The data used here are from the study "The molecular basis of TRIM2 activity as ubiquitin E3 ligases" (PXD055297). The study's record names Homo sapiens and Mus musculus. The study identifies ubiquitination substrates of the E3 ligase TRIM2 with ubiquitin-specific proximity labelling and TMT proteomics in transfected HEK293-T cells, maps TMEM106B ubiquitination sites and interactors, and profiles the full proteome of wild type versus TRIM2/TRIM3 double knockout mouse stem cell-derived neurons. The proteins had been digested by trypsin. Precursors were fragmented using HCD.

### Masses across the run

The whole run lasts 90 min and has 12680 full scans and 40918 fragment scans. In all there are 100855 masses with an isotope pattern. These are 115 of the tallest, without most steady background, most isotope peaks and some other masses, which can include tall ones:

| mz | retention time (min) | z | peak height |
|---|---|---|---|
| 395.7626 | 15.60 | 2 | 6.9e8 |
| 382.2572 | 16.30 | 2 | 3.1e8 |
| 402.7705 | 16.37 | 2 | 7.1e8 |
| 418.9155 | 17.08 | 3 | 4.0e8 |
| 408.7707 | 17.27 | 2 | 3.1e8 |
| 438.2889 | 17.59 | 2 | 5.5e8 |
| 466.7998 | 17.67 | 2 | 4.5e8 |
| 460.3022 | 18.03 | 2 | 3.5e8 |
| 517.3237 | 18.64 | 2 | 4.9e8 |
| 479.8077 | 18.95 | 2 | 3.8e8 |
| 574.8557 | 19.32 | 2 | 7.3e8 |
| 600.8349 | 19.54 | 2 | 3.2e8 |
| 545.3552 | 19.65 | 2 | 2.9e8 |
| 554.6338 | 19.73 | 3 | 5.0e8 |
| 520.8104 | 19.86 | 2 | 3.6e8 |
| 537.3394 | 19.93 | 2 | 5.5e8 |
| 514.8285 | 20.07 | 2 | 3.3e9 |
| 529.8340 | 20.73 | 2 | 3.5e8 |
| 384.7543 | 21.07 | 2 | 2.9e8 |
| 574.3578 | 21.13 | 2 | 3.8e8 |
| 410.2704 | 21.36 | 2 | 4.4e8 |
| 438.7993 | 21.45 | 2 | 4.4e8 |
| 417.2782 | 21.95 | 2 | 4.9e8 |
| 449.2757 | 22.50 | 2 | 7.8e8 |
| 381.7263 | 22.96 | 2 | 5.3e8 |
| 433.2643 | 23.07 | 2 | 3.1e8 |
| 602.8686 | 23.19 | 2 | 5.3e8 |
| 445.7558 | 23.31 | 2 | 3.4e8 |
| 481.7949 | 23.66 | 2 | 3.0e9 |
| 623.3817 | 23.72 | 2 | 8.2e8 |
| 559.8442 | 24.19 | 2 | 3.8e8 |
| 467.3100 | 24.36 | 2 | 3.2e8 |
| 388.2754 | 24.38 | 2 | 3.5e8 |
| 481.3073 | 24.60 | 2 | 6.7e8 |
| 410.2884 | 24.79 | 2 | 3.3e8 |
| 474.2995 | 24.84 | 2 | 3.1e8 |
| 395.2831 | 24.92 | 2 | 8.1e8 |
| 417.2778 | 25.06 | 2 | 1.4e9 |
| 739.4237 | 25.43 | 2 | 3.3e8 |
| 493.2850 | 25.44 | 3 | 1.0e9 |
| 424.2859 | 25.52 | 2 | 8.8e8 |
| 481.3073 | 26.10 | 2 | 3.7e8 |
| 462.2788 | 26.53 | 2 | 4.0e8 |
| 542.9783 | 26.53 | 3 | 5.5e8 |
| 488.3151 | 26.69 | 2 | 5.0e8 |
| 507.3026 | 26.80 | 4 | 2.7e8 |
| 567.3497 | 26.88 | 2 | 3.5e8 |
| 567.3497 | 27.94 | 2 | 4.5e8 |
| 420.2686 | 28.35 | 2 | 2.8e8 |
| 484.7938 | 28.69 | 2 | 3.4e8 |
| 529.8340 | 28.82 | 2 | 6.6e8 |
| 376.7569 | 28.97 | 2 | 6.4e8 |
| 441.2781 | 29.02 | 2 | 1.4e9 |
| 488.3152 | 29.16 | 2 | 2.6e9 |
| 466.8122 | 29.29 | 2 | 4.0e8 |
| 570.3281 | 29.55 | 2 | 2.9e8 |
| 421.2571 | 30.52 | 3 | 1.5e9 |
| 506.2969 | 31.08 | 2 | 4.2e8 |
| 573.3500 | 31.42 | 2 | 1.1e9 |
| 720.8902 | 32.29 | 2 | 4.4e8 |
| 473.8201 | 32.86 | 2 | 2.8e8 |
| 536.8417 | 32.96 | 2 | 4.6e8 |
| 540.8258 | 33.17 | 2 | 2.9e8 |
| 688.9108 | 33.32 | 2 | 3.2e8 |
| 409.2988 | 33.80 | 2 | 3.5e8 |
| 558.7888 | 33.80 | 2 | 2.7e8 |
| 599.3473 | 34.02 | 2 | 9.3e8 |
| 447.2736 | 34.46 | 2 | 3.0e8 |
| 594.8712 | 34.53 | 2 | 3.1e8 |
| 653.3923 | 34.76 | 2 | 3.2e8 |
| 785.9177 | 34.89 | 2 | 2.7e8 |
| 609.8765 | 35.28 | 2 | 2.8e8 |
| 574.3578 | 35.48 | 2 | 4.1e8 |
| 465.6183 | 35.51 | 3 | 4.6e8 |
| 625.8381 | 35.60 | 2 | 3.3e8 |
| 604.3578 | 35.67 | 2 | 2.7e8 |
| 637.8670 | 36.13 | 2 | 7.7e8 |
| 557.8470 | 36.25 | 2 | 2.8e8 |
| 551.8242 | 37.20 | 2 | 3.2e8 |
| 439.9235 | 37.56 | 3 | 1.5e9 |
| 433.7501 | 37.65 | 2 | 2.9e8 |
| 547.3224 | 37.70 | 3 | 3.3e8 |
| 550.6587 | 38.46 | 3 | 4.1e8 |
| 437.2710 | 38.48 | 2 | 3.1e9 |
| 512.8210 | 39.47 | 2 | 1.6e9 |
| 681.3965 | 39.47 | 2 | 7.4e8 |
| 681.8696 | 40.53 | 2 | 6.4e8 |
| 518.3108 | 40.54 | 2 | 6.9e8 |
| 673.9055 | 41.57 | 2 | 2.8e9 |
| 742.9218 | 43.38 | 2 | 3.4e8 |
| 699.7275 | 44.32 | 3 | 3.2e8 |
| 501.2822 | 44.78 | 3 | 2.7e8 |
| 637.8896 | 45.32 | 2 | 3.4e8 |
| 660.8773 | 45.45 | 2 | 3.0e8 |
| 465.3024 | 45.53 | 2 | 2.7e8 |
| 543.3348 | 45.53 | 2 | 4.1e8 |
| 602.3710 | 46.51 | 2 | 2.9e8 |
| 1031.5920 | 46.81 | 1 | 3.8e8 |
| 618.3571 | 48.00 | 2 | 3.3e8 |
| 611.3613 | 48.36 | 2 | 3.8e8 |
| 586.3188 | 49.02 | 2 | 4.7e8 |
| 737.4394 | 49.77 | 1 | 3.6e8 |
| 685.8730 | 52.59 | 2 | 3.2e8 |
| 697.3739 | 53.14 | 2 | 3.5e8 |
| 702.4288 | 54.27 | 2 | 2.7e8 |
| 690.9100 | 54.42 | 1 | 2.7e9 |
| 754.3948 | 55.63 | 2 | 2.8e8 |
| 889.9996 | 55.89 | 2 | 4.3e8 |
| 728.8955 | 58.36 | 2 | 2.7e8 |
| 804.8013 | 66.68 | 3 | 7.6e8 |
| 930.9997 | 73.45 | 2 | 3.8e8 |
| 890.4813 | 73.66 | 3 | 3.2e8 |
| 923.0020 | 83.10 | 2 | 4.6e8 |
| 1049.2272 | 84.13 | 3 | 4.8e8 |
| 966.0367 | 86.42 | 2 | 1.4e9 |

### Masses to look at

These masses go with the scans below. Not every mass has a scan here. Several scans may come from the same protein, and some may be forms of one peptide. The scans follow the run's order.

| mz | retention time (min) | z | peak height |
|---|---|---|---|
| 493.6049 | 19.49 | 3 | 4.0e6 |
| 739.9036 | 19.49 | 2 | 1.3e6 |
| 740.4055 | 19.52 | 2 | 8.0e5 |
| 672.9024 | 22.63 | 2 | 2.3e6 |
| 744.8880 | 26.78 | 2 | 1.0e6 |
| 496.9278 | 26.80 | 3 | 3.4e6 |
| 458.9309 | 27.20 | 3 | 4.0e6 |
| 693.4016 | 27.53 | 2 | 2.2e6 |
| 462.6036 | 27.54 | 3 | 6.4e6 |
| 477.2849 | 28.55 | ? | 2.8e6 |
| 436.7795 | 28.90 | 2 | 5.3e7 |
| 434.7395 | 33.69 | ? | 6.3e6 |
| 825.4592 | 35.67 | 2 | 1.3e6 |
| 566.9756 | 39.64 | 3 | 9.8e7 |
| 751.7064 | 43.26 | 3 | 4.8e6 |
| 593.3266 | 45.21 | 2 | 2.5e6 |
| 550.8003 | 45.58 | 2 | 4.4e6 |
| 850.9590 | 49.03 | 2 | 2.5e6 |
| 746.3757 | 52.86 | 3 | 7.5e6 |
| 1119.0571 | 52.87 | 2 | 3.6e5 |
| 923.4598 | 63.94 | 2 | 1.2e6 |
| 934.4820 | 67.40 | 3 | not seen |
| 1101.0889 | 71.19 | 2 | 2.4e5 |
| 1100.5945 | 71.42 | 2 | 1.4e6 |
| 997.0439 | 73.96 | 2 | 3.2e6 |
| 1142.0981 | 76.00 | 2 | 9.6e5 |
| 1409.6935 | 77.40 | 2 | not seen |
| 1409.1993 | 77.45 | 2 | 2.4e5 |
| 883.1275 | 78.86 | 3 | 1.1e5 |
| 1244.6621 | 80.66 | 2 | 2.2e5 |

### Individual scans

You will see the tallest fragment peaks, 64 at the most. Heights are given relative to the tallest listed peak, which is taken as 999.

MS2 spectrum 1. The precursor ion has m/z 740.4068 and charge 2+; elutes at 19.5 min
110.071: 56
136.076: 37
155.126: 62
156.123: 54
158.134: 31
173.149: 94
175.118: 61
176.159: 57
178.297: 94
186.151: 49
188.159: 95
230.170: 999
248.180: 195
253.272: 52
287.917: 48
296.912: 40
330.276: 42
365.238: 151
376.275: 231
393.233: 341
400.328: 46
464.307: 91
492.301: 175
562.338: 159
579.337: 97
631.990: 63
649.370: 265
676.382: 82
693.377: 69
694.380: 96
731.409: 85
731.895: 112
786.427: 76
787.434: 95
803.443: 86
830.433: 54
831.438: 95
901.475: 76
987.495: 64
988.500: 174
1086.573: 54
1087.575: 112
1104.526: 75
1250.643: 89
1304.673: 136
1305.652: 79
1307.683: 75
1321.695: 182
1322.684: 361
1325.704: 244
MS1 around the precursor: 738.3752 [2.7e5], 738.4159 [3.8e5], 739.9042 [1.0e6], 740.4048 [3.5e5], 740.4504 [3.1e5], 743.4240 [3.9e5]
Peptide call: [+229.1629]-YVSNHSGEK[+229.1629] isolated at M+1, very high
Matched peaks: 376.28 (y1 +K[+229.1629]); 562.34 (y3 +GE); 649.37 (y4 +S); 786.43 (y5 +H); 987.50 (y7 +SN); 1086.57 (y8 +V); 393.23 (b1 +[+229.1629]-Y); 492.30 (b2 +V); 579.34 (b3 +S); 693.38 (b4 +N); 830.43 (b5 +H); 365.24 (a1); 464.31 (a2); 110.07 (immonium H); 136.08 (immonium Y); 230.17 (cleaved tag); 694.38 (b4 iso1); 787.43 (y5 iso1); 831.44 (b5 iso1); 988.50 (y7 iso1); 1087.58 (y8 iso1)

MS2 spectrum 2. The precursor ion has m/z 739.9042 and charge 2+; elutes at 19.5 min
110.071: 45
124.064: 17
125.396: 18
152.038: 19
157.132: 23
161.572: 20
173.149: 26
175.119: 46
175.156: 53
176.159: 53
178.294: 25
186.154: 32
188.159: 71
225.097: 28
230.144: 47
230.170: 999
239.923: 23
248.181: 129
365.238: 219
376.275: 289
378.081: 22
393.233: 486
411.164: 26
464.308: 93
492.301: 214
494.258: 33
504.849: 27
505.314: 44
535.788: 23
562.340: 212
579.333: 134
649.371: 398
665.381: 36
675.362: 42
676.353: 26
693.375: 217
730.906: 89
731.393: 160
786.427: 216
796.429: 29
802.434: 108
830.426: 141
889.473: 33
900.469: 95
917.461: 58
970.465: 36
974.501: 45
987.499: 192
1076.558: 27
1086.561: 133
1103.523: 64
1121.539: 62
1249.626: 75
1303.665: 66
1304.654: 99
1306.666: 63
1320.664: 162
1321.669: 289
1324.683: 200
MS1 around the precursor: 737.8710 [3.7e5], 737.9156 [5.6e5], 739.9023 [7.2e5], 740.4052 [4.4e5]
Peptide call: [+229.1629]-YVSNHSGEK[+229.1629], very high
Matched peaks: 376.28 (y1 +K[+229.1629]); 505.31 (y2 +E); 562.34 (y3 +G); 649.37 (y4 +S); 786.43 (y5 +H); 900.47 (y6 +N); 987.50 (y7 +S); 494.26 (y7++); 1086.56 (y8 +V); 393.23 (b1 +[+229.1629]-Y); 492.30 (b2 +V); 579.33 (b3 +S); 693.38 (b4 +N); 830.43 (b5 +H); 917.46 (b6 +S); 974.50 (b7 +G); 1103.52 (b8 +E); 970.47 (y7-NH3); 675.36 (b4-H2O); 676.35 (b4-NH3); 365.24 (a1); 464.31 (a2); 665.38 (a4); 802.43 (a5); 889.47 (a6); 730.91 (precursor-H2O++); 731.39 (precursor-NH3++); 225.10 (internal-HS); 411.16 (internal-HSGE); 110.07 (immonium H); 230.17 (cleaved tag)

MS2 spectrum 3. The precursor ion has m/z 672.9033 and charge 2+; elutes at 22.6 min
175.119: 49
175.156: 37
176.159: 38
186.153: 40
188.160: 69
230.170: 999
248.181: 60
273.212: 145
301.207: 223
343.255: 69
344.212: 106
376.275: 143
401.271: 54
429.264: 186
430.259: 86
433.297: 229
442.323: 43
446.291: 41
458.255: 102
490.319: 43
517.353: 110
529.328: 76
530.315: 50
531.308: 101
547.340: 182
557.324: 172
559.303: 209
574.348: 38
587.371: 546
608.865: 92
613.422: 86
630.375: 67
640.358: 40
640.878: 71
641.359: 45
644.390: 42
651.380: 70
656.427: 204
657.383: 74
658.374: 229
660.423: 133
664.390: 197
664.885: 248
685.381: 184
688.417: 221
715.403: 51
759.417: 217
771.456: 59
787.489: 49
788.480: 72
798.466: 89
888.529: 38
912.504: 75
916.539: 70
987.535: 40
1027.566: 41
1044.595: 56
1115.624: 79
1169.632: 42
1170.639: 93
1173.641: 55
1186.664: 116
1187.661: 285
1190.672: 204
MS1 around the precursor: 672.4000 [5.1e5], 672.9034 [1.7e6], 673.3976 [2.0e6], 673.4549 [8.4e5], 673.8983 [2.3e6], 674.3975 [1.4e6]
Peptide call: [+229.1629]-AQQQLNGK[+229.1629], very high
Matched peaks: 376.28 (y1 +K[+229.1629]); 433.30 (y2 +G); 547.34 (y3 +N); 660.42 (y4 +L); 788.48 (y5 +Q); 916.54 (y6 +Q); 1044.60 (y7 +Q); 301.21 (b1 +[+229.1629]-A); 429.26 (b2 +Q); 557.32 (b3 +Q); 685.38 (b4 +Q); 798.47 (b5 +L); 912.50 (b6 +N); 530.32 (y3-NH3); 771.46 (y5-NH3); 1027.57 (y7-NH3); 273.21 (a1); 401.27 (a2); 529.33 (a3); 657.38 (a4); 664.39 (precursor-NH3++); 230.17 (cleaved tag)

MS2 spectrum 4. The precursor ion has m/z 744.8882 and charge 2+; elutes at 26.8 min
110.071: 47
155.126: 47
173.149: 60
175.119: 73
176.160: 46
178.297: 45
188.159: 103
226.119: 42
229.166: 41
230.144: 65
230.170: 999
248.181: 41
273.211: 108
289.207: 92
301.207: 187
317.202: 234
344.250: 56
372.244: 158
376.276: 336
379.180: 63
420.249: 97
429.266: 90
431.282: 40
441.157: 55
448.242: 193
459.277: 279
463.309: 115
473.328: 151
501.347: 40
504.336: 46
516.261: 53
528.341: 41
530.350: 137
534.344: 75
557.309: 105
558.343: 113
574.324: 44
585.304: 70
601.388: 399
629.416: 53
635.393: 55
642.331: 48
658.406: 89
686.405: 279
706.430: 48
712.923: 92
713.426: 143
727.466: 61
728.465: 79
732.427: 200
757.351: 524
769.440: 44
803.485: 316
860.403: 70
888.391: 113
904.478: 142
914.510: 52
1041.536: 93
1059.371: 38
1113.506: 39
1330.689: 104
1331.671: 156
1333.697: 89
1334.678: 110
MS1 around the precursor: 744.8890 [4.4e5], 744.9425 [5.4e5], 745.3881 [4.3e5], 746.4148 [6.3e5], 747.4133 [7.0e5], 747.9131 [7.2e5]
Peptide call: [+229.1629]-SMHGDMPQK[+229.1629], very high
Matched peaks: 376.28 (y1 +K[+229.1629]); 504.34 (y2 +Q); 601.39 (y3 +P); 732.43 (y4 +M); 904.48 (y6 +GD); 1041.54 (y7 +H); 317.20 (b1 +[+229.1629]-S); 448.24 (b2 +M); 585.30 (b3 +H); 757.35 (b5 +GD); 379.18 (b5++); 888.39 (b6 +M); 1113.51 (b8 +PQ); 289.21 (a1); 420.25 (a2); 557.31 (a3); 441.16 (internal-MHGD); 110.07 (immonium H); 230.17 (cleaved tag)

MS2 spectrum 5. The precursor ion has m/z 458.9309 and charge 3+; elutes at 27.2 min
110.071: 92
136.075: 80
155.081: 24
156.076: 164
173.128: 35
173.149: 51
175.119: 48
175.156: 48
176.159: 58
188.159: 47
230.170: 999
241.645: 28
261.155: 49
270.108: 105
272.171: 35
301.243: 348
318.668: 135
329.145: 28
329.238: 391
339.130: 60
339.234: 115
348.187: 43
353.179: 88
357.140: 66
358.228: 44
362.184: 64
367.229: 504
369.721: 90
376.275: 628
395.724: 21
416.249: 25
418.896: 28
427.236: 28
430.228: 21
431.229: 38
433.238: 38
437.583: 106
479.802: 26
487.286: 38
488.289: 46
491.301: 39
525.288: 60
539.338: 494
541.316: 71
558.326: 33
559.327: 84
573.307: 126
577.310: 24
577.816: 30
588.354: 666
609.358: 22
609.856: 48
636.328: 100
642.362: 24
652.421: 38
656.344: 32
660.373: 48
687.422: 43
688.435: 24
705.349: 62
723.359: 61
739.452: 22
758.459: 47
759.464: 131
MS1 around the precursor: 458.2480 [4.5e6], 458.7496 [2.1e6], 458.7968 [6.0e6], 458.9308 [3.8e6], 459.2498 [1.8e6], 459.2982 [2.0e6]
Peptide call: [+229.1629]-HPGDSIYK[+229.1629], very high
Matched peaks: 376.28 (y1 +K[+229.1629]); 539.34 (y2 +Y); 652.42 (y3 +I); 739.45 (y4 +S); 367.23 (b1 +[+229.1629]-H); 261.16 (b3++ +PG); 636.33 (b4 +D); 318.67 (b4++); 723.36 (b5 +S); 362.18 (b5++); 705.35 (b5-H2O); 353.18 (b5-H2O++); 339.23 (a1); 270.11 (internal-PGD); 357.14 (internal-PGDS); 110.07 (immonium H); 136.08 (immonium Y); 230.17 (cleaved tag)

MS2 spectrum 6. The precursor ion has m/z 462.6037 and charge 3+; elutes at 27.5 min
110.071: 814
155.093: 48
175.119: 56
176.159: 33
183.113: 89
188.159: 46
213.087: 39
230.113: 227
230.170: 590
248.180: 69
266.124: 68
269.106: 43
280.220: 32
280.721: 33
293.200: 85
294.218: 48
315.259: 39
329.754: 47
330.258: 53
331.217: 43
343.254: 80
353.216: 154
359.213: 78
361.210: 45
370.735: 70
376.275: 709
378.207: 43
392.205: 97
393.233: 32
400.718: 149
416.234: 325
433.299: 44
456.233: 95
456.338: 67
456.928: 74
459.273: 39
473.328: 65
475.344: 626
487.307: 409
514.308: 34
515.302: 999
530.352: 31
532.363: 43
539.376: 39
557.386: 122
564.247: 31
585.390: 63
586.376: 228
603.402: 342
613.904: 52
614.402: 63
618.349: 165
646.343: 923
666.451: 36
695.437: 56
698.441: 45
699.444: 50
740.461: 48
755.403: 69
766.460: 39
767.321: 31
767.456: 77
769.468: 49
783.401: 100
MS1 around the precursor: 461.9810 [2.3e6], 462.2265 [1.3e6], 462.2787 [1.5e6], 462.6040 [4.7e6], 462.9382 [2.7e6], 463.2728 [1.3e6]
Peptide call: [+229.1629]-EGVMHQVK[+229.1629], very high
Matched peaks: 376.28 (y1 +K[+229.1629]); 475.34 (y2 +V); 603.40 (y3 +Q); 740.46 (y4 +H); 370.74 (y4++); 359.21 (b1 +[+229.1629]-E); 416.23 (b2 +G); 515.30 (b3 +V); 646.34 (b4 +M); 783.40 (b5 +H); 392.21 (b5++); 456.23 (b6++ +Q); 585.39 (y3-H2O); 586.38 (y3-NH3); 331.22 (a1); 487.31 (a3); 618.35 (a4); 755.40 (a5); 456.93 (precursor-NH3+++); 266.12 (internal-HQ); 269.11 (internal-MH); 110.07 (immonium H); 230.17 (cleaved tag)

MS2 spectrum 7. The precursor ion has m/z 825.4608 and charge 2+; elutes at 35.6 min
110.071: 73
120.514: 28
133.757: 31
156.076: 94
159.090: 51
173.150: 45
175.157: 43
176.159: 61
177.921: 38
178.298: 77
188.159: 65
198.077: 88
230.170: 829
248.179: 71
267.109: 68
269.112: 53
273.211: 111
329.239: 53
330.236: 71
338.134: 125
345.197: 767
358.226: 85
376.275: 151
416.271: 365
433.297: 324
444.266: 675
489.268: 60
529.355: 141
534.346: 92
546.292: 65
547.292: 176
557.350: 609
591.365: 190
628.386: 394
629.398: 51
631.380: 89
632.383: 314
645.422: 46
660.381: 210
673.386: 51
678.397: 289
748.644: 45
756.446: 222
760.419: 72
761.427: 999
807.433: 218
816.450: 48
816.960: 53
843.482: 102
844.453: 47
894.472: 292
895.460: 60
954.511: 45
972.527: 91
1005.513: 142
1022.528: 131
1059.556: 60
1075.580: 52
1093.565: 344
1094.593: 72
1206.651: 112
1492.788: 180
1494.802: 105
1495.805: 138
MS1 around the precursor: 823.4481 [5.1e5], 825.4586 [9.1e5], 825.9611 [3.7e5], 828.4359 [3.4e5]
Peptide call: [+229.1629]-DVIAQSQ[+0.9840]SGTGK[+229.1629], very high
Matched peaks: 376.28 (y1 +K[+229.1629]); 433.30 (y2 +G); 534.35 (y3 +T); 591.37 (y4 +G); 678.40 (y5 +S); 807.43 (y6 +Q[+0.9840]); 894.47 (y7 +S); 1022.53 (y8 +Q); 1093.57 (y9 +A); 547.29 (y9++); 1206.65 (y10 +I); 345.20 (b1 +[+229.1629]-D); 444.27 (b2 +V); 557.35 (b3 +I); 628.39 (b4 +A); 756.45 (b5 +Q); 843.48 (b6 +S); 972.53 (b7 +Q[+0.9840]); 1059.56 (b8 +S); 660.38 (y5-H2O); 1005.51 (y8-NH3); 954.51 (b7-H2O); 416.27 (a2); 529.36 (a3); 816.45 (precursor-H2O++); 230.17 (cleaved tag)

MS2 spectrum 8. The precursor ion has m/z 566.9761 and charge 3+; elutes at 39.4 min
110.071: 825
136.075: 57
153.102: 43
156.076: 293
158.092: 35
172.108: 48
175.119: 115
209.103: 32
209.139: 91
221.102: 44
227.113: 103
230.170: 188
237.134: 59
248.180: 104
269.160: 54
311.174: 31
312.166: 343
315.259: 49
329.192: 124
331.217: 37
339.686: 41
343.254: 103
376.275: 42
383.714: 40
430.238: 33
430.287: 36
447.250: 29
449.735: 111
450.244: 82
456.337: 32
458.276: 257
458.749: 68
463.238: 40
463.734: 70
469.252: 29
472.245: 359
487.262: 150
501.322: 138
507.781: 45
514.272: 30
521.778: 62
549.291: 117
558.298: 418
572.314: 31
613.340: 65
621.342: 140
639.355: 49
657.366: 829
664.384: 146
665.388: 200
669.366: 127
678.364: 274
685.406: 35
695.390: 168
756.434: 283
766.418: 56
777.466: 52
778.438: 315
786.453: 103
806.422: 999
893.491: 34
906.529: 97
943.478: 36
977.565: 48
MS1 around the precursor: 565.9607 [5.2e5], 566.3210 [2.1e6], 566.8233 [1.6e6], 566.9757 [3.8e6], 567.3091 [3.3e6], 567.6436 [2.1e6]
Peptide call: [+229.1629]-LDYGQHVVAGTPGR, very high
Matched peaks: 175.12 (y1 +R); 329.19 (y3 +PG); 430.24 (y4 +T); 487.26 (y5 +G); 558.30 (y6 +A); 657.37 (y7 +V); 756.43 (y8 +V); 893.49 (y9 +H); 447.25 (y9++); 343.25 (b1 +[+229.1629]-L); 458.28 (b2 +D); 621.34 (b3 +Y); 678.36 (b4 +G); 806.42 (b5 +Q); 943.48 (b6 +H); 472.25 (b6++); 521.78 (b7++ +V); 158.09 (y1-NH3); 312.17 (y3-NH3); 469.25 (y5-H2O); 639.36 (y7-H2O); 463.24 (b6-H2O++); 463.73 (b6-NH3++); 315.26 (a1); 430.29 (a2); 209.14 (internal-HV-CO); 237.13 (internal-HV); 110.07 (immonium H); 136.08 (immonium Y); 230.17 (cleaved tag)

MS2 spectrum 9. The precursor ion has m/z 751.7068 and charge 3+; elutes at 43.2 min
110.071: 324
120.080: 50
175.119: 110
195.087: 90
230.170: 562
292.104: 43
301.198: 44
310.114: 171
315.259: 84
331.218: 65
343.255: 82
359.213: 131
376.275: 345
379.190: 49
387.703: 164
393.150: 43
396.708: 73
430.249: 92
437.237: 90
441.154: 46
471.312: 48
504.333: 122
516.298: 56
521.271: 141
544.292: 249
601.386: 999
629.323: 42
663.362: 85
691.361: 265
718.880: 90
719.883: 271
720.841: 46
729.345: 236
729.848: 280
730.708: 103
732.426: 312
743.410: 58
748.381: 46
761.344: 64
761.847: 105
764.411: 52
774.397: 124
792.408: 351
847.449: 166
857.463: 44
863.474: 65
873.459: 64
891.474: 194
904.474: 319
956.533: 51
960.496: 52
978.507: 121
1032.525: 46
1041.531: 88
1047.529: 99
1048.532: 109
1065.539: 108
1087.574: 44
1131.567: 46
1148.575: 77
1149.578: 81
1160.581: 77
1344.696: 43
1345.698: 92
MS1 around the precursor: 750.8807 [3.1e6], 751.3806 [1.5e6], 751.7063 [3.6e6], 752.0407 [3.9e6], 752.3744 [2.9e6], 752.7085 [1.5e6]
Relative to scan 4, this peptide measures about 764.34 Da heavier. Shared peaks include that scan's y1, y2, y3, y4, y6 and y7. Shifted by that mass, divided by the ion's charge: scan 4's b5++ to 761.34 (b12++ here).
Peptide call: [+229.1629]-EANFTVSSM[+15.9949]HGDMPQK[+229.1629], very high
Matched peaks: 376.28 (y1 +K[+229.1629]); 504.33 (y2 +Q); 601.39 (y3 +P); 301.20 (y3++); 732.43 (y4 +M); 847.45 (y5 +D); 904.47 (y6 +G); 1041.53 (y7 +H); 521.27 (y7++); 359.21 (b1 +[+229.1629]-E); 430.25 (b2 +A); 544.29 (b3 +N); 691.36 (b4 +F); 792.41 (b5 +T); 891.47 (b6 +V); 978.51 (b7 +S); 1065.54 (b8 +S); 761.34 (b12++); 774.40 (b5-H2O); 873.46 (b6-H2O); 960.50 (b7-H2O); 1047.53 (b8-H2O); 1148.58 (b9-CH4SO); 331.22 (a1); 516.30 (a3); 663.36 (a4); 764.41 (a5); 195.09 (internal-HG); 310.11 (internal-HGD); 441.15 (internal-HGDM); 110.07 (immonium H); 120.08 (immonium F); 230.17 (cleaved tag); 761.85 (b12++ iso1); 1048.53 (b8-H2O iso1); 1149.58 (b9-CH4SO iso1)

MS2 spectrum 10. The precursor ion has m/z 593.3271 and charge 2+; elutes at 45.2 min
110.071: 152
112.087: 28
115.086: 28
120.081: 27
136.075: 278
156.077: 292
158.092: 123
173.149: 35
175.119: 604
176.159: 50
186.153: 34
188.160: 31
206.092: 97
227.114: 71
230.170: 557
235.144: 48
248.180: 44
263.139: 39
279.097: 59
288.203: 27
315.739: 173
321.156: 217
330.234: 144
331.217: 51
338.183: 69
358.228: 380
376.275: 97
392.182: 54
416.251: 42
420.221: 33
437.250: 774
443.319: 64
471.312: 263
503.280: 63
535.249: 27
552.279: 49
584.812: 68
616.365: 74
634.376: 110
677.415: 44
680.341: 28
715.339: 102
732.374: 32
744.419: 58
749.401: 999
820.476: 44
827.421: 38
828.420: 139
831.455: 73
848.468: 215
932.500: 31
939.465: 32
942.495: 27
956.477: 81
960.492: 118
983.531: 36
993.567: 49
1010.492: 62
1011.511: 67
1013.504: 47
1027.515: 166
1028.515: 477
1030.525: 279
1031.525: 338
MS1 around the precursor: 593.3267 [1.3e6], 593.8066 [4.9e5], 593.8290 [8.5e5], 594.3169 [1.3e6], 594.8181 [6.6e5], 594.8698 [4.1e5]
Peptide call: [+229.1629]-QIYDVYR, very high
Matched peaks: 175.12 (y1 +R); 338.18 (y2 +Y); 437.25 (y3 +V); 552.28 (y4 +D); 715.34 (y5 +Y); 828.42 (y6 +I); 358.23 (b1 +[+229.1629]-Q); 471.31 (b2 +I); 634.38 (b3 +Y); 749.40 (b4 +D); 848.47 (b5 +V); 158.09 (y1-NH3); 321.16 (y2-NH3); 420.22 (y3-NH3); 535.25 (y4-NH3); 616.37 (b3-H2O); 732.37 (b4-NH3); 330.23 (a1); 443.32 (a2); 820.48 (a5); 584.81 (precursor-NH3++); 235.14 (internal-VY-CO); 263.14 (internal-VY); 279.10 (internal-YD); 392.18 (internal-IYD); 112.09 (immonium R-NH3); 136.08 (immonium Y); 230.17 (cleaved tag)

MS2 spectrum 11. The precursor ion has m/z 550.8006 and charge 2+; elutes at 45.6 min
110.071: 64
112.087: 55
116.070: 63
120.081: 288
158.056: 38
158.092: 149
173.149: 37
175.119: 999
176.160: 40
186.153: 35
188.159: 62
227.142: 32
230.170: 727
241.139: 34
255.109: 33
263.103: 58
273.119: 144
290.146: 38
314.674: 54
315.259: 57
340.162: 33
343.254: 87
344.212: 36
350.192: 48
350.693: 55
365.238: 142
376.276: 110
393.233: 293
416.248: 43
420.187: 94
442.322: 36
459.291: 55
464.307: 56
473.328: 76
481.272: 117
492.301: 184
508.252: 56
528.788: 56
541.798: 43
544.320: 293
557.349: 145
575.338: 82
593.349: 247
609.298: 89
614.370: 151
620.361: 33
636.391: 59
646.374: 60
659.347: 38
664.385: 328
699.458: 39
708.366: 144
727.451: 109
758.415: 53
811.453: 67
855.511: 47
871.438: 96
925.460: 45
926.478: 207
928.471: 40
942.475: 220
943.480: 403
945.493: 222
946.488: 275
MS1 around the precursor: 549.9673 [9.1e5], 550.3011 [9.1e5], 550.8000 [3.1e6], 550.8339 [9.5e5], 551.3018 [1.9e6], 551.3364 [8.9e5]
Peptide call: [+229.1629]-YVTAFDR, very high
Matched peaks: 175.12 (y1 +R); 290.15 (y2 +D); 508.25 (y4 +AF); 609.30 (y5 +T); 708.37 (y6 +V); 393.23 (b1 +[+229.1629]-Y); 492.30 (b2 +V); 593.35 (b3 +T); 664.39 (b4 +A); 811.45 (b5 +F); 926.48 (b6 +D); 158.09 (y1-NH3); 273.12 (y2-NH3); 420.19 (y3-NH3); 575.34 (b3-H2O); 646.37 (b4-H2O); 365.24 (a1); 464.31 (a2); 636.39 (a4); 541.80 (precursor-H2O++); 263.10 (internal-FD); 112.09 (immonium R-NH3); 120.08 (immonium F); 230.17 (cleaved tag)

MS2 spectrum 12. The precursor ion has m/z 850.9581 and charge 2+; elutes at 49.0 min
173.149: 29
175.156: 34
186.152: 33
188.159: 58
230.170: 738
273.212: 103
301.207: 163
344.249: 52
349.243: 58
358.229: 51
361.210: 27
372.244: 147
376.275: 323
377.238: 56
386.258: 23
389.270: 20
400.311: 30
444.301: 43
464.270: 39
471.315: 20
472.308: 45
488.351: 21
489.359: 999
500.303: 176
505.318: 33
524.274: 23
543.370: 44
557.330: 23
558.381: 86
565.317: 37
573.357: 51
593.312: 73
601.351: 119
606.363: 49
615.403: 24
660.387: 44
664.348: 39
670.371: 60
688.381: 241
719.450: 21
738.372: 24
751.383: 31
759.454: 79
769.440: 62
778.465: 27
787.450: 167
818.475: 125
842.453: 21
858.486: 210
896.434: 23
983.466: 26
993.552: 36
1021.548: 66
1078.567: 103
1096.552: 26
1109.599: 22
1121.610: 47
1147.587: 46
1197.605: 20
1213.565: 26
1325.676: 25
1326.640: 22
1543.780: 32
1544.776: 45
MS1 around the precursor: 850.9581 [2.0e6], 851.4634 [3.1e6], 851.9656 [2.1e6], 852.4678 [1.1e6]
Peptide call: [+229.1629]-FSEASGSSLTEK[+229.1629], high
Matched peaks: 376.28 (y1 +K[+229.1629]); 505.32 (y2 +E); 606.36 (y3 +T); 719.45 (y4 +L); 377.24 (b1 +[+229.1629]-F); 464.27 (b2 +S); 593.31 (b3 +E); 664.35 (b4 +A); 751.38 (b5 +S); 349.24 (a1); 565.32 (a3); 230.17 (cleaved tag)

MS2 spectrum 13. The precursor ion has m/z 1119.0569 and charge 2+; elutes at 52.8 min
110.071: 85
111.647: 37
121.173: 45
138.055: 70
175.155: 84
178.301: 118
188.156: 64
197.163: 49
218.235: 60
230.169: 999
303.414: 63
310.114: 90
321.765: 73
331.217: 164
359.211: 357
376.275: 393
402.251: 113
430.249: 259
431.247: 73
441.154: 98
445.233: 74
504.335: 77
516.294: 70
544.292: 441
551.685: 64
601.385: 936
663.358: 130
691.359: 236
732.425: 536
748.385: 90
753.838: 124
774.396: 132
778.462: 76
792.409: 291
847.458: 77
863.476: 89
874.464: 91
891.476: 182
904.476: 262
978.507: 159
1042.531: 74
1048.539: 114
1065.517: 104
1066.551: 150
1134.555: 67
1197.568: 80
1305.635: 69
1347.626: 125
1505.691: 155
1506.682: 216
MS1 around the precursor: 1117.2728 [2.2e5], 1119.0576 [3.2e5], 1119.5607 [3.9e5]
Against scan 9, the neutral mass is about 16.00 Da lighter. Shared peaks include scan 9's b6, b7, y1, y2, y3, y4, y5 and y6.
Peptide call: [+229.1629]-EANFTVSSMHGDMPQK[+229.1629], very high
Matched peaks: 376.28 (y1 +K[+229.1629]); 504.34 (y2 +Q); 601.39 (y3 +P); 732.43 (y4 +M); 847.46 (y5 +D); 904.48 (y6 +G); 359.21 (b1 +[+229.1629]-E); 430.25 (b2 +A); 544.29 (b3 +N); 691.36 (b4 +F); 792.41 (b5 +T); 891.48 (b6 +V); 978.51 (b7 +S); 1505.69 (b12); 774.40 (b5-H2O); 331.22 (a1); 402.25 (a2); 516.29 (a3); 863.48 (a6); 310.11 (internal-HGD); 441.15 (internal-MHGD); 110.07 (immonium H); 230.17 (cleaved tag); 1506.68 (b12 iso1)

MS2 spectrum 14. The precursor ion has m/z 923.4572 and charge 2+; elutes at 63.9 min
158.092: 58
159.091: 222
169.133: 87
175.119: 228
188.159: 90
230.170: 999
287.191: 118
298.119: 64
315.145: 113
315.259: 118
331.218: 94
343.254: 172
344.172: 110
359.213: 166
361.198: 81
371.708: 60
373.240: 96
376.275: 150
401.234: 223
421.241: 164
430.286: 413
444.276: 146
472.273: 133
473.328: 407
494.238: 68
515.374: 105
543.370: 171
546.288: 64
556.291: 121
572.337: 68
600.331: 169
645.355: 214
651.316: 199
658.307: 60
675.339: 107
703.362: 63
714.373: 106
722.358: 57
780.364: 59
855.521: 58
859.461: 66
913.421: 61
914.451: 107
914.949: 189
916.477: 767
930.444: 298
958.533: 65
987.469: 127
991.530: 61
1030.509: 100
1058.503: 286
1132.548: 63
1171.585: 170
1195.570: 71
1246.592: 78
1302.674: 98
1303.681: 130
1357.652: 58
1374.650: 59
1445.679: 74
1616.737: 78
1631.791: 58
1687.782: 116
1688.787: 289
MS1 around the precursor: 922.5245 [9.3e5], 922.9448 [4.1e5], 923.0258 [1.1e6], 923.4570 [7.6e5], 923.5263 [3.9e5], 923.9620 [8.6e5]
Peptide call: [+229.1629]-GNAQNTDGAIWQWR, high
Matched peaks: 175.12 (y1 +R); 361.20 (y2 +W); 675.34 (y4 +WQ); 859.46 (y6 +AI); 916.48 (y7 +G); 1132.55 (y9 +TD); 1246.59 (y10 +N); 1374.65 (y11 +Q); 1445.68 (y12 +A); 780.36 (y13++ +N); 287.19 (b1 +[+229.1629]-G); 401.23 (b2 +N); 472.27 (b3 +A); 600.33 (b4 +Q); 714.37 (b5 +N); 930.44 (b7 +TD); 987.47 (b8 +G); 1058.50 (b9 +A); 1171.59 (b10 +I); 1357.65 (b11 +W); 158.09 (y1-NH3); 344.17 (y2-NH3); 658.31 (y4-NH3); 913.42 (b7-NH3); 373.24 (a2); 444.28 (a3); 572.34 (a4); 1030.51 (a9); 914.45 (precursor-H2O++); 914.95 (precursor-NH3++); 315.15 (internal-WQ); 159.09 (immonium W); 230.17 (cleaved tag)

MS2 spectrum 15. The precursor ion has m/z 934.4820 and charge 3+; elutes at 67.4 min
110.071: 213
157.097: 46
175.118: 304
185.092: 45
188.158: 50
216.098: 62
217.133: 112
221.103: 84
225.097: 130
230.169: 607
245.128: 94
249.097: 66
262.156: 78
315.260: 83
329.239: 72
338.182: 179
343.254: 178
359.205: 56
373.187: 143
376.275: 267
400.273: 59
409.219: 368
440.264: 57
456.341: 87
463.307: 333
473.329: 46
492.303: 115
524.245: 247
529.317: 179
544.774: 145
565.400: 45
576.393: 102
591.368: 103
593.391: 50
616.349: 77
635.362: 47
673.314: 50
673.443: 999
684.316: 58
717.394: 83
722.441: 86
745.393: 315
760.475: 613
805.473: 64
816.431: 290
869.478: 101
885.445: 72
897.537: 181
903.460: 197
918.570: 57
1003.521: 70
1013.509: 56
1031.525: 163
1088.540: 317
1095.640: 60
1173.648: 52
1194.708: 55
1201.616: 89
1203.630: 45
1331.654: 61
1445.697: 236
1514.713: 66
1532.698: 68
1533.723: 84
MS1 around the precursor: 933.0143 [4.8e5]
Peptide call: [+229.1629]-LGESEASQGIEDSPFQHSPLSK[+229.1629], very high
Matched peaks: 376.28 (y1 +K[+229.1629]); 463.31 (y2 +S); 576.39 (y3 +L); 673.44 (y4 +P); 760.48 (y5 +S); 897.54 (y6 +H); 635.36 (y9++ +PFQ); 343.25 (b1 +[+229.1629]-L); 400.27 (b2 +G); 529.32 (b3 +E); 616.35 (b4 +S); 745.39 (b5 +E); 816.43 (b6 +A); 903.46 (b7 +S); 1031.53 (b8 +Q); 1088.54 (b9 +G); 1201.62 (b10 +I); 1445.70 (b12 +ED); 440.26 (y6-H2O++); 885.45 (b7-H2O); 1013.51 (b8-H2O); 1514.71 (b13-H2O); 315.26 (a1); 717.39 (a5); 1003.52 (a8); 157.10 (internal-SP-CO); 185.09 (internal-SP); 216.10 (internal-SQ); 217.13 (internal-PF-CO); 225.10 (internal-HS); 245.13 (internal-PF); 373.19 (internal-PFQ); 110.07 (immonium H); 230.17 (cleaved tag)

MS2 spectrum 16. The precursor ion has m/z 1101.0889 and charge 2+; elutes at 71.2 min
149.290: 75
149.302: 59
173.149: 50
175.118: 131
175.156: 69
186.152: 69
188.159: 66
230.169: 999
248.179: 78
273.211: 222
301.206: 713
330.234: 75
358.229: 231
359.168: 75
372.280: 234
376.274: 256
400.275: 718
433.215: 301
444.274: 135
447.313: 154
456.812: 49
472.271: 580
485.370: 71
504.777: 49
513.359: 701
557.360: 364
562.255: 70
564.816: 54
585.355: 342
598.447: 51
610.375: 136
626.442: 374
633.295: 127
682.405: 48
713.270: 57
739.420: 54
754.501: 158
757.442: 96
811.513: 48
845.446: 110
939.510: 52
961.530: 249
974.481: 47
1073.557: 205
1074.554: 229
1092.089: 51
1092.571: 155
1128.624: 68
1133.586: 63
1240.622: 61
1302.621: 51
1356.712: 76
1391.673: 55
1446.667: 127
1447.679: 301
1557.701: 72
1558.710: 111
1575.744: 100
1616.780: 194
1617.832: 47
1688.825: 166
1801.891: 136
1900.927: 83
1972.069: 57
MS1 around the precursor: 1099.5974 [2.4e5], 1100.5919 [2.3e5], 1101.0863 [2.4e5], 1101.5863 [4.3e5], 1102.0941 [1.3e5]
Peptide call: [+229.1629]-AVLLQGSN[+0.9840]DVELVAEGNSR, low / [+229.1629]-AVILQGSN[+0.9840]DVELVAEGNSR, very low
Matched peaks, taking the likeliest candidate: 175.12 (y1 +R); 433.22 (y4 +GNS); 562.26 (y5 +E); 633.30 (y6 +A); 845.45 (y8 +LV); 974.48 (y9 +E); 1073.56 (y10 +V); 1447.68 (y14); 1688.83 (y16 +LQ); 1801.89 (y17 +L); 301.21 (b1 +[+229.1629]-A); 400.28 (b2 +V); 513.36 (b3 +L); 626.44 (b4 +L); 754.50 (b5 +Q); 811.51 (b6 +G); 1356.71 (b11); 359.17 (y3-NH3); 1557.70 (y15-H2O); 1558.71 (y15-NH3); 273.21 (a1); 372.28 (a2); 485.37 (a3); 598.45 (a4); 1092.09 (precursor-H2O++); 1092.57 (precursor-NH3++); 230.17 (cleaved tag); 1074.55 (y10 iso1)

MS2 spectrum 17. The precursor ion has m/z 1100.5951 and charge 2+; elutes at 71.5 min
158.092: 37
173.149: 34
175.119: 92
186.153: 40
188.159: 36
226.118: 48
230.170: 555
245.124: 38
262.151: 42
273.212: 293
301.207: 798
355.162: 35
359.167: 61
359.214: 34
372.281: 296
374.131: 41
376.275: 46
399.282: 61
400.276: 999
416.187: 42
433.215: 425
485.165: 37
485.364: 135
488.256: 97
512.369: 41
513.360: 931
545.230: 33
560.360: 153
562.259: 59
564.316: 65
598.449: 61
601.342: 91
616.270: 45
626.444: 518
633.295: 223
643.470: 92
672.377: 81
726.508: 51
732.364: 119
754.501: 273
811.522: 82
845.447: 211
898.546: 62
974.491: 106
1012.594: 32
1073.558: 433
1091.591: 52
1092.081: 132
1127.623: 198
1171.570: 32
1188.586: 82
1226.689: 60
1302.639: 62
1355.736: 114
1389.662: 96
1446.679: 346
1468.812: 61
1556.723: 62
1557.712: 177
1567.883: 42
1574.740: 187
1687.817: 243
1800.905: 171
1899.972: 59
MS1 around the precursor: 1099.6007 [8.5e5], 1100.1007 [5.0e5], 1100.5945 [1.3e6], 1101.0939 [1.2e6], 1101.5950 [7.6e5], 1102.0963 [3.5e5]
Peptide call: [+229.1629]-AVLLQGSNDVELVAEGNSR, high
Matched peaks: 175.12 (y1 +R); 262.15 (y2 +S); 433.22 (y4 +GN); 562.26 (y5 +E); 633.30 (y6 +A); 732.36 (y7 +V); 845.45 (y8 +L); 974.49 (y9 +E); 1073.56 (y10 +V); 1188.59 (y11 +D); 1302.64 (y12 +N); 1389.66 (y13 +S); 1446.68 (y14 +G); 1574.74 (y15 +Q); 1687.82 (y16 +L); 1800.91 (y17 +L); 1899.97 (y18 +V); 301.21 (b1 +[+229.1629]-A); 400.28 (b2 +V); 513.36 (b3 +L); 626.44 (b4 +L); 754.50 (b5 +Q); 811.52 (b6 +G); 1012.59 (b8 +SN); 1127.62 (b9 +D); 1226.69 (b10 +V); 1355.74 (b11 +E); 1468.81 (b12 +L); 1567.88 (b13 +V); 158.09 (y1-NH3); 245.12 (y2-NH3); 359.17 (y3-NH3); 416.19 (y4-NH3); 545.23 (y5-NH3); 616.27 (y6-NH3); 1556.72 (y15-H2O); 1557.71 (y15-NH3); 273.21 (a1); 372.28 (a2); 485.36 (a3); 598.45 (a4); 726.51 (a5); 1091.59 (precursor-H2O++); 1092.08 (precursor-NH3++); 374.13 (internal-GSND); 230.17 (cleaved tag)

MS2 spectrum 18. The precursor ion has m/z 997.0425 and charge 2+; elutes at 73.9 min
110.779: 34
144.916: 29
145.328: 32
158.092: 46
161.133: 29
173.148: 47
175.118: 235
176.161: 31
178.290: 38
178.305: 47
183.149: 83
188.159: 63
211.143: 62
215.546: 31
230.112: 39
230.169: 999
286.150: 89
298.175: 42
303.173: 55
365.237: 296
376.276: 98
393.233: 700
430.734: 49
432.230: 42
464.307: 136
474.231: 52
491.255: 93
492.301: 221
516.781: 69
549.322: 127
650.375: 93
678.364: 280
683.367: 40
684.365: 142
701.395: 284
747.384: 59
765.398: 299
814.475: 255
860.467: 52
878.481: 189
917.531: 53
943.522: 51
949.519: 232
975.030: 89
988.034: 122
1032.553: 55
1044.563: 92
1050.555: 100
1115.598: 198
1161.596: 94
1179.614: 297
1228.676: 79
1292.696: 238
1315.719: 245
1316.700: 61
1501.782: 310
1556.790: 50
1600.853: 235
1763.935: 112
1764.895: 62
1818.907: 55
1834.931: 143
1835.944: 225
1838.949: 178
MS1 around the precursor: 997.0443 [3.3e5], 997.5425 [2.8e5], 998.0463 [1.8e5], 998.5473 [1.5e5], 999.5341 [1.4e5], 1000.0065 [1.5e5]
Peptide call: [+229.1629]-YVGESLATELPISTQR, very high
Matched peaks: 175.12 (y1 +R); 303.17 (y2 +Q); 491.26 (y4 +ST); 701.40 (y6 +PI); 814.48 (y7 +L); 943.52 (y8 +E); 1044.56 (y9 +T); 1115.60 (y10 +A); 1228.68 (y11 +L); 1315.72 (y12 +S); 1501.78 (y14 +GE); 1600.85 (y15 +V); 393.23 (b1 +[+229.1629]-Y); 492.30 (b2 +V); 549.32 (b3 +G); 678.36 (b4 +E); 765.40 (b5 +S); 878.48 (b6 +L); 949.52 (b7 +A); 1050.56 (b8 +T); 1179.61 (b9 +E); 1292.70 (b10 +L); 158.09 (y1-NH3); 286.15 (y2-NH3); 474.23 (y4-NH3); 684.37 (y6-NH3); 747.38 (b5-H2O); 860.47 (b6-H2O); 1032.55 (b8-H2O); 1161.60 (b9-H2O); 365.24 (a1); 464.31 (a2); 988.03 (precursor-H2O++); 183.15 (internal-LP-CO); 211.14 (internal-LP); 230.11 (internal-TQ); 298.18 (internal-PIS); 230.17 (cleaved tag)

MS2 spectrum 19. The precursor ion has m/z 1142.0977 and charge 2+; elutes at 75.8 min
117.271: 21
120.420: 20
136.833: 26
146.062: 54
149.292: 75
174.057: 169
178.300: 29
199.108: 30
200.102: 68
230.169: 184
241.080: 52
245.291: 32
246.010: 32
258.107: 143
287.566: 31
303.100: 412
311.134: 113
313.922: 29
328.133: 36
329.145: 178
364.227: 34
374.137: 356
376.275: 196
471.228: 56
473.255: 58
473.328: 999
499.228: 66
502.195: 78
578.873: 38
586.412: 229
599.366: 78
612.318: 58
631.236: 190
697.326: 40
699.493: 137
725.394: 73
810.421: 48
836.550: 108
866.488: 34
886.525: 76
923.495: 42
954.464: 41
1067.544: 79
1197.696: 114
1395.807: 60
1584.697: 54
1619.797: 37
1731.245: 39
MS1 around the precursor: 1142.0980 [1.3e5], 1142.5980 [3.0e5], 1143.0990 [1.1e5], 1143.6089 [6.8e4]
Peptide call: [+42.0106]-MEAQELGSPTPTYHLLPK[+229.1629], very high
Matched peaks: 376.28 (y1 +K[+229.1629]); 473.33 (y2 +P); 586.41 (y3 +L); 699.49 (y4 +L); 836.55 (y5 +H); 1395.81 (y10); 174.06 (b1 +[+42.0106]-M); 303.10 (b2 +E); 374.14 (b3 +A); 502.20 (b4 +Q); 631.24 (b5 +E); 1584.70 (b14); 954.46 (b17++ +LLP); 146.06 (a1); 199.11 (internal-PT); 200.10 (internal-AQ); 258.11 (internal-QE); 311.13 (internal-EAQ-H2O); 329.15 (internal-EAQ); 499.23 (internal-PTYH); 697.33 (internal-PTPTYH); 725.39 (internal-PTYHLL); 230.17 (cleaved tag)

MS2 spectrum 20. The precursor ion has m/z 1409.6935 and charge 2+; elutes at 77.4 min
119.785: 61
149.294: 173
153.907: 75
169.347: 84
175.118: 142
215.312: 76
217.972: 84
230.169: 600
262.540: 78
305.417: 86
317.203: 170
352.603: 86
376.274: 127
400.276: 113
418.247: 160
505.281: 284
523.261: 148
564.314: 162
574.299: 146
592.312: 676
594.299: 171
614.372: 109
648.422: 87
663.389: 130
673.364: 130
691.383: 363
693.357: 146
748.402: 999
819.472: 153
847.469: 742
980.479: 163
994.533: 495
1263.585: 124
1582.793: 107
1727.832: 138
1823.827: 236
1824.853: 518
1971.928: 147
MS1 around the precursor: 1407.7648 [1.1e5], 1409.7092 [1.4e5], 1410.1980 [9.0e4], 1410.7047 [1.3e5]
Peptide call: [+229.1629]-STSSVGVFPSGATFGPETGEVAGSGFR isolated at M+1, very high
Matched peaks: 175.12 (y1 +R); 523.26 (y5); 594.30 (y6 +A); 693.36 (y7 +V); 980.48 (y10 +TGE); 1263.59 (y13 +GPE); 1823.83 (y19); 317.20 (b1 +[+229.1629]-S); 418.25 (b2 +T); 505.28 (b3 +S); 592.31 (b4 +S); 691.38 (b5 +V); 748.40 (b6 +G); 847.47 (b7 +V); 994.53 (b8 +F); 574.30 (b4-H2O); 673.36 (b5-H2O); 564.31 (a4); 663.39 (a5); 819.47 (a7); 230.17 (cleaved tag)

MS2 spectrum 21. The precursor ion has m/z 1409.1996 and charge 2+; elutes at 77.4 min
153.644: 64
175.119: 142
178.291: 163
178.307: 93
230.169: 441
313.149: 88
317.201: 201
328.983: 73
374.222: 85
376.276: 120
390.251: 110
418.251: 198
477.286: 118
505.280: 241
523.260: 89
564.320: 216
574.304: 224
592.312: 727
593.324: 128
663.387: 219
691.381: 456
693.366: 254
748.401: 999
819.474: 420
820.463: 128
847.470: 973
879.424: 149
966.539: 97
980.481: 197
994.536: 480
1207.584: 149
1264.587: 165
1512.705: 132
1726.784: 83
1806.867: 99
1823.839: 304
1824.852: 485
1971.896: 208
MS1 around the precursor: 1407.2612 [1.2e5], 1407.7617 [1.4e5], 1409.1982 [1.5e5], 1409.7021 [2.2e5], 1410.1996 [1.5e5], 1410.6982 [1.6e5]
Peptide call: [+229.1629]-STSSVGVFPSGATFGPETGEVAGSGFR, very high
Matched peaks: 175.12 (y1 +R); 523.26 (y5); 693.37 (y7 +VA); 879.42 (y9 +GE); 980.48 (y10 +T); 1726.78 (y18); 1823.84 (y19 +P); 317.20 (b1 +[+229.1629]-S); 418.25 (b2 +T); 505.28 (b3 +S); 592.31 (b4 +S); 691.38 (b5 +V); 748.40 (b6 +G); 847.47 (b7 +V); 994.54 (b8 +F); 574.30 (b4-H2O); 390.25 (a2); 477.29 (a3); 564.32 (a4); 663.39 (a5); 819.47 (a7); 966.54 (a8); 313.15 (internal-PSGA); 230.17 (cleaved tag); 1824.85 (y19 iso1)

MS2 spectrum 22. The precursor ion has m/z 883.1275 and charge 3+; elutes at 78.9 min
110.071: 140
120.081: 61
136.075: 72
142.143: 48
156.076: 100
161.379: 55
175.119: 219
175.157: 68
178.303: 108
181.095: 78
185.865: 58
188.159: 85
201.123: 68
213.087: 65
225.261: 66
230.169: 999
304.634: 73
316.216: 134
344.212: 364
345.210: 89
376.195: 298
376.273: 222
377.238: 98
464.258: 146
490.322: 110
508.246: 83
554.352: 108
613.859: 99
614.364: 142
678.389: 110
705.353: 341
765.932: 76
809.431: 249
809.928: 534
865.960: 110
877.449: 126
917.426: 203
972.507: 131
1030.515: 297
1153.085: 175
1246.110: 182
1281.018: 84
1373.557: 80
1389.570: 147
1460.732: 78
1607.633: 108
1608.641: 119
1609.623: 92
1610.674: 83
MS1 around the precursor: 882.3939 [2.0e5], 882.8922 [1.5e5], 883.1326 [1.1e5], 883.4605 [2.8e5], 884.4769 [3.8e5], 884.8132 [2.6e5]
Peptide call: [+229.1629]-NPLAEK[+229.1629]DEFDIPDLTDNSR, very high
Matched peaks: 175.12 (y1 +R); 376.20 (y3 +NS); 705.35 (y6 +LTD); 917.43 (y8 +PD); 1030.52 (y9 +I); 344.21 (b1 +[+229.1629]-N); 554.35 (b3 +PL); 613.86 (b7++); 678.39 (b8++ +E); 809.43 (b10++ +FD); 865.96 (b11++ +I); 316.22 (a1); 877.45 (precursor-NH3+++); 120.08 (immonium F); 230.17 (cleaved tag); 614.36 (b7++ iso1)

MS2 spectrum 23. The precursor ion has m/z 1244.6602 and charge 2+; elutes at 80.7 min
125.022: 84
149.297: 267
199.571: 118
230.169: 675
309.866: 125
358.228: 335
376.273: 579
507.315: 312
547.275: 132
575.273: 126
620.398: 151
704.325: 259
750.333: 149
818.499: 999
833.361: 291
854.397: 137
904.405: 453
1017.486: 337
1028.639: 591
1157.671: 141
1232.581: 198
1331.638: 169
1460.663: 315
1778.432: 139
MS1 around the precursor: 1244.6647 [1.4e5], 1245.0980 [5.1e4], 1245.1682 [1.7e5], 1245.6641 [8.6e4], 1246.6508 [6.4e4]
Peptide call: [+229.1629]-QGC[+57.0215]EEAISQVEPLPTLMK[+229.1629], very high
Matched peaks: 376.27 (y1 +K[+229.1629]); 507.32 (y2 +M); 620.40 (y3 +L); 818.50 (y5 +PT); 1028.64 (y7 +PL); 1157.67 (y8 +E); 358.23 (b1 +[+229.1629]-Q); 575.27 (b3 +GC[+57.0215]); 704.33 (b4 +E); 833.36 (b5 +E); 904.41 (b6 +A); 1017.49 (b7 +I); 1232.58 (b9 +SQ); 1331.64 (b10 +V); 1460.66 (b11 +E); 547.28 (a3); 230.17 (cleaved tag)

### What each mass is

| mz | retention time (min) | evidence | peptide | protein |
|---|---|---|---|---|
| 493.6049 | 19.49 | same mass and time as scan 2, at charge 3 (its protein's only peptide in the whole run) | [+229.1629]-YVSNHSGEK[+229.1629] | RIKEN cDNA 5730507C01 gene (J3QPX0) (rests on one peptide) |
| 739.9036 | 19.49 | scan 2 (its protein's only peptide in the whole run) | [+229.1629]-YVSNHSGEK[+229.1629] | RIKEN cDNA 5730507C01 gene (J3QPX0) (rests on one peptide) |
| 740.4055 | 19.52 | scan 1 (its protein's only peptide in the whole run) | [+229.1629]-YVSNHSGEK[+229.1629] isolated at M+1 | RIKEN cDNA 5730507C01 gene (J3QPX0) (rests on one peptide) |
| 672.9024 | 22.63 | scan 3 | [+229.1629]-AQQQLNGK[+229.1629] | Slk |
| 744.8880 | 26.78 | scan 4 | [+229.1629]-SMHGDMPQK[+229.1629] | Eif4a3 |
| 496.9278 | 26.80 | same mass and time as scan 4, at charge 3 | [+229.1629]-SMHGDMPQK[+229.1629] | Eif4a3 |
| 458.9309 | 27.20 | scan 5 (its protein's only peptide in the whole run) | [+229.1629]-HPGDSIYK[+229.1629] | Pdp2 (rests on one peptide) |
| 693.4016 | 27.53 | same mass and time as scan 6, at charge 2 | [+229.1629]-EGVMHQVK[+229.1629] | Trip12 |
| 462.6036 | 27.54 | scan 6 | [+229.1629]-EGVMHQVK[+229.1629] | Trip12 |
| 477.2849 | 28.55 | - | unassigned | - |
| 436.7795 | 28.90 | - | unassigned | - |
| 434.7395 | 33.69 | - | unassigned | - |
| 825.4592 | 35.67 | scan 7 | [+229.1629]-DVIAQSQ[+0.9840]SGTGK[+229.1629] | Eif4a3 |
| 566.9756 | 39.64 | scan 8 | [+229.1629]-LDYGQHVVAGTPGR | Eif4a3 |
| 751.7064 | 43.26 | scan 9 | [+229.1629]-EANFTVSSM[+15.9949]HGDMPQK[+229.1629] | Eif4a3 |
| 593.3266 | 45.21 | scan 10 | [+229.1629]-QIYDVYR | Eif4a3 |
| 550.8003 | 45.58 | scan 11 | [+229.1629]-YVTAFDR | Trip12 |
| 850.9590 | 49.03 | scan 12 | [+229.1629]-FSEASGSSLTEK[+229.1629] | Mcm3ap |
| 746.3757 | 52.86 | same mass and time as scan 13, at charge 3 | [+229.1629]-EANFTVSSMHGDMPQK[+229.1629] | Eif4a3 |
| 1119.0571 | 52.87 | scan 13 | [+229.1629]-EANFTVSSMHGDMPQK[+229.1629] | Eif4a3 |
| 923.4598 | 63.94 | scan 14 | [+229.1629]-GNAQNTDGAIWQWR | Trip12 |
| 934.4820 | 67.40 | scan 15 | [+229.1629]-LGESEASQGIEDSPFQHSPLSK[+229.1629] | Mcm3ap |
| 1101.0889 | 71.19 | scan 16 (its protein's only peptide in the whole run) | [+229.1629]-AVLLQGSN[+0.9840]DVELVAEGNSR (uncertain) | Col1a2, if the peptide is right (rests on one peptide) |
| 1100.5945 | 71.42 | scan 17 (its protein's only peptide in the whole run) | [+229.1629]-AVLLQGSNDVELVAEGNSR | Col1a2 (rests on one peptide) |
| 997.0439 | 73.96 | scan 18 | [+229.1629]-YVGESLATELPISTQR | Mcm3ap |
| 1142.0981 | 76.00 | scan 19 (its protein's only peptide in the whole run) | [+42.0106]-MEAQELGSPTPTYHLLPK[+229.1629] | Slc7a6 (rests on one peptide) |
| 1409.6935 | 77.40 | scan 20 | [+229.1629]-STSSVGVFPSGATFGPETGEVAGSGFR isolated at M+1 | Mcm3ap |
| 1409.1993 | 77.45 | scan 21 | [+229.1629]-STSSVGVFPSGATFGPETGEVAGSGFR | Mcm3ap |
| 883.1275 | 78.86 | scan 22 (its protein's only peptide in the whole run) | [+229.1629]-NPLAEK[+229.1629]DEFDIPDLTDNSR | Cdc42bpg (rests on one peptide) |
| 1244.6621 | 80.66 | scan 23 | [+229.1629]-QGC[+57.0215]EEAISQVEPLPTLMK[+229.1629] | Mcm3ap |

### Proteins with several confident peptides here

- Scans 4, 7, 8, 9, 10 and 13: 5 peptides of Eukaryotic initiation factor 4A-III (Eif4a3, Q91VC3). These scans cover residues 77-88, 153-166, 200-206 and 299-314 of its 411 residues.
- Scans 6, 11 and 14: 3 peptides of E3 ubiquitin-protein ligase TRIP12 (Trip12, G5E870). These scans cover residues 759-772, 957-964 and 1585-1591 of its 2025 residues.
- Scans 12, 15, 18, 20, 21 and 23: 5 peptides of Germinal-center associated nuclear protein (Mcm3ap, Q9WUU9). These scans cover residues 110-136, 267-284, 514-535, 982-997 and 1929-1940 of its 1971 residues.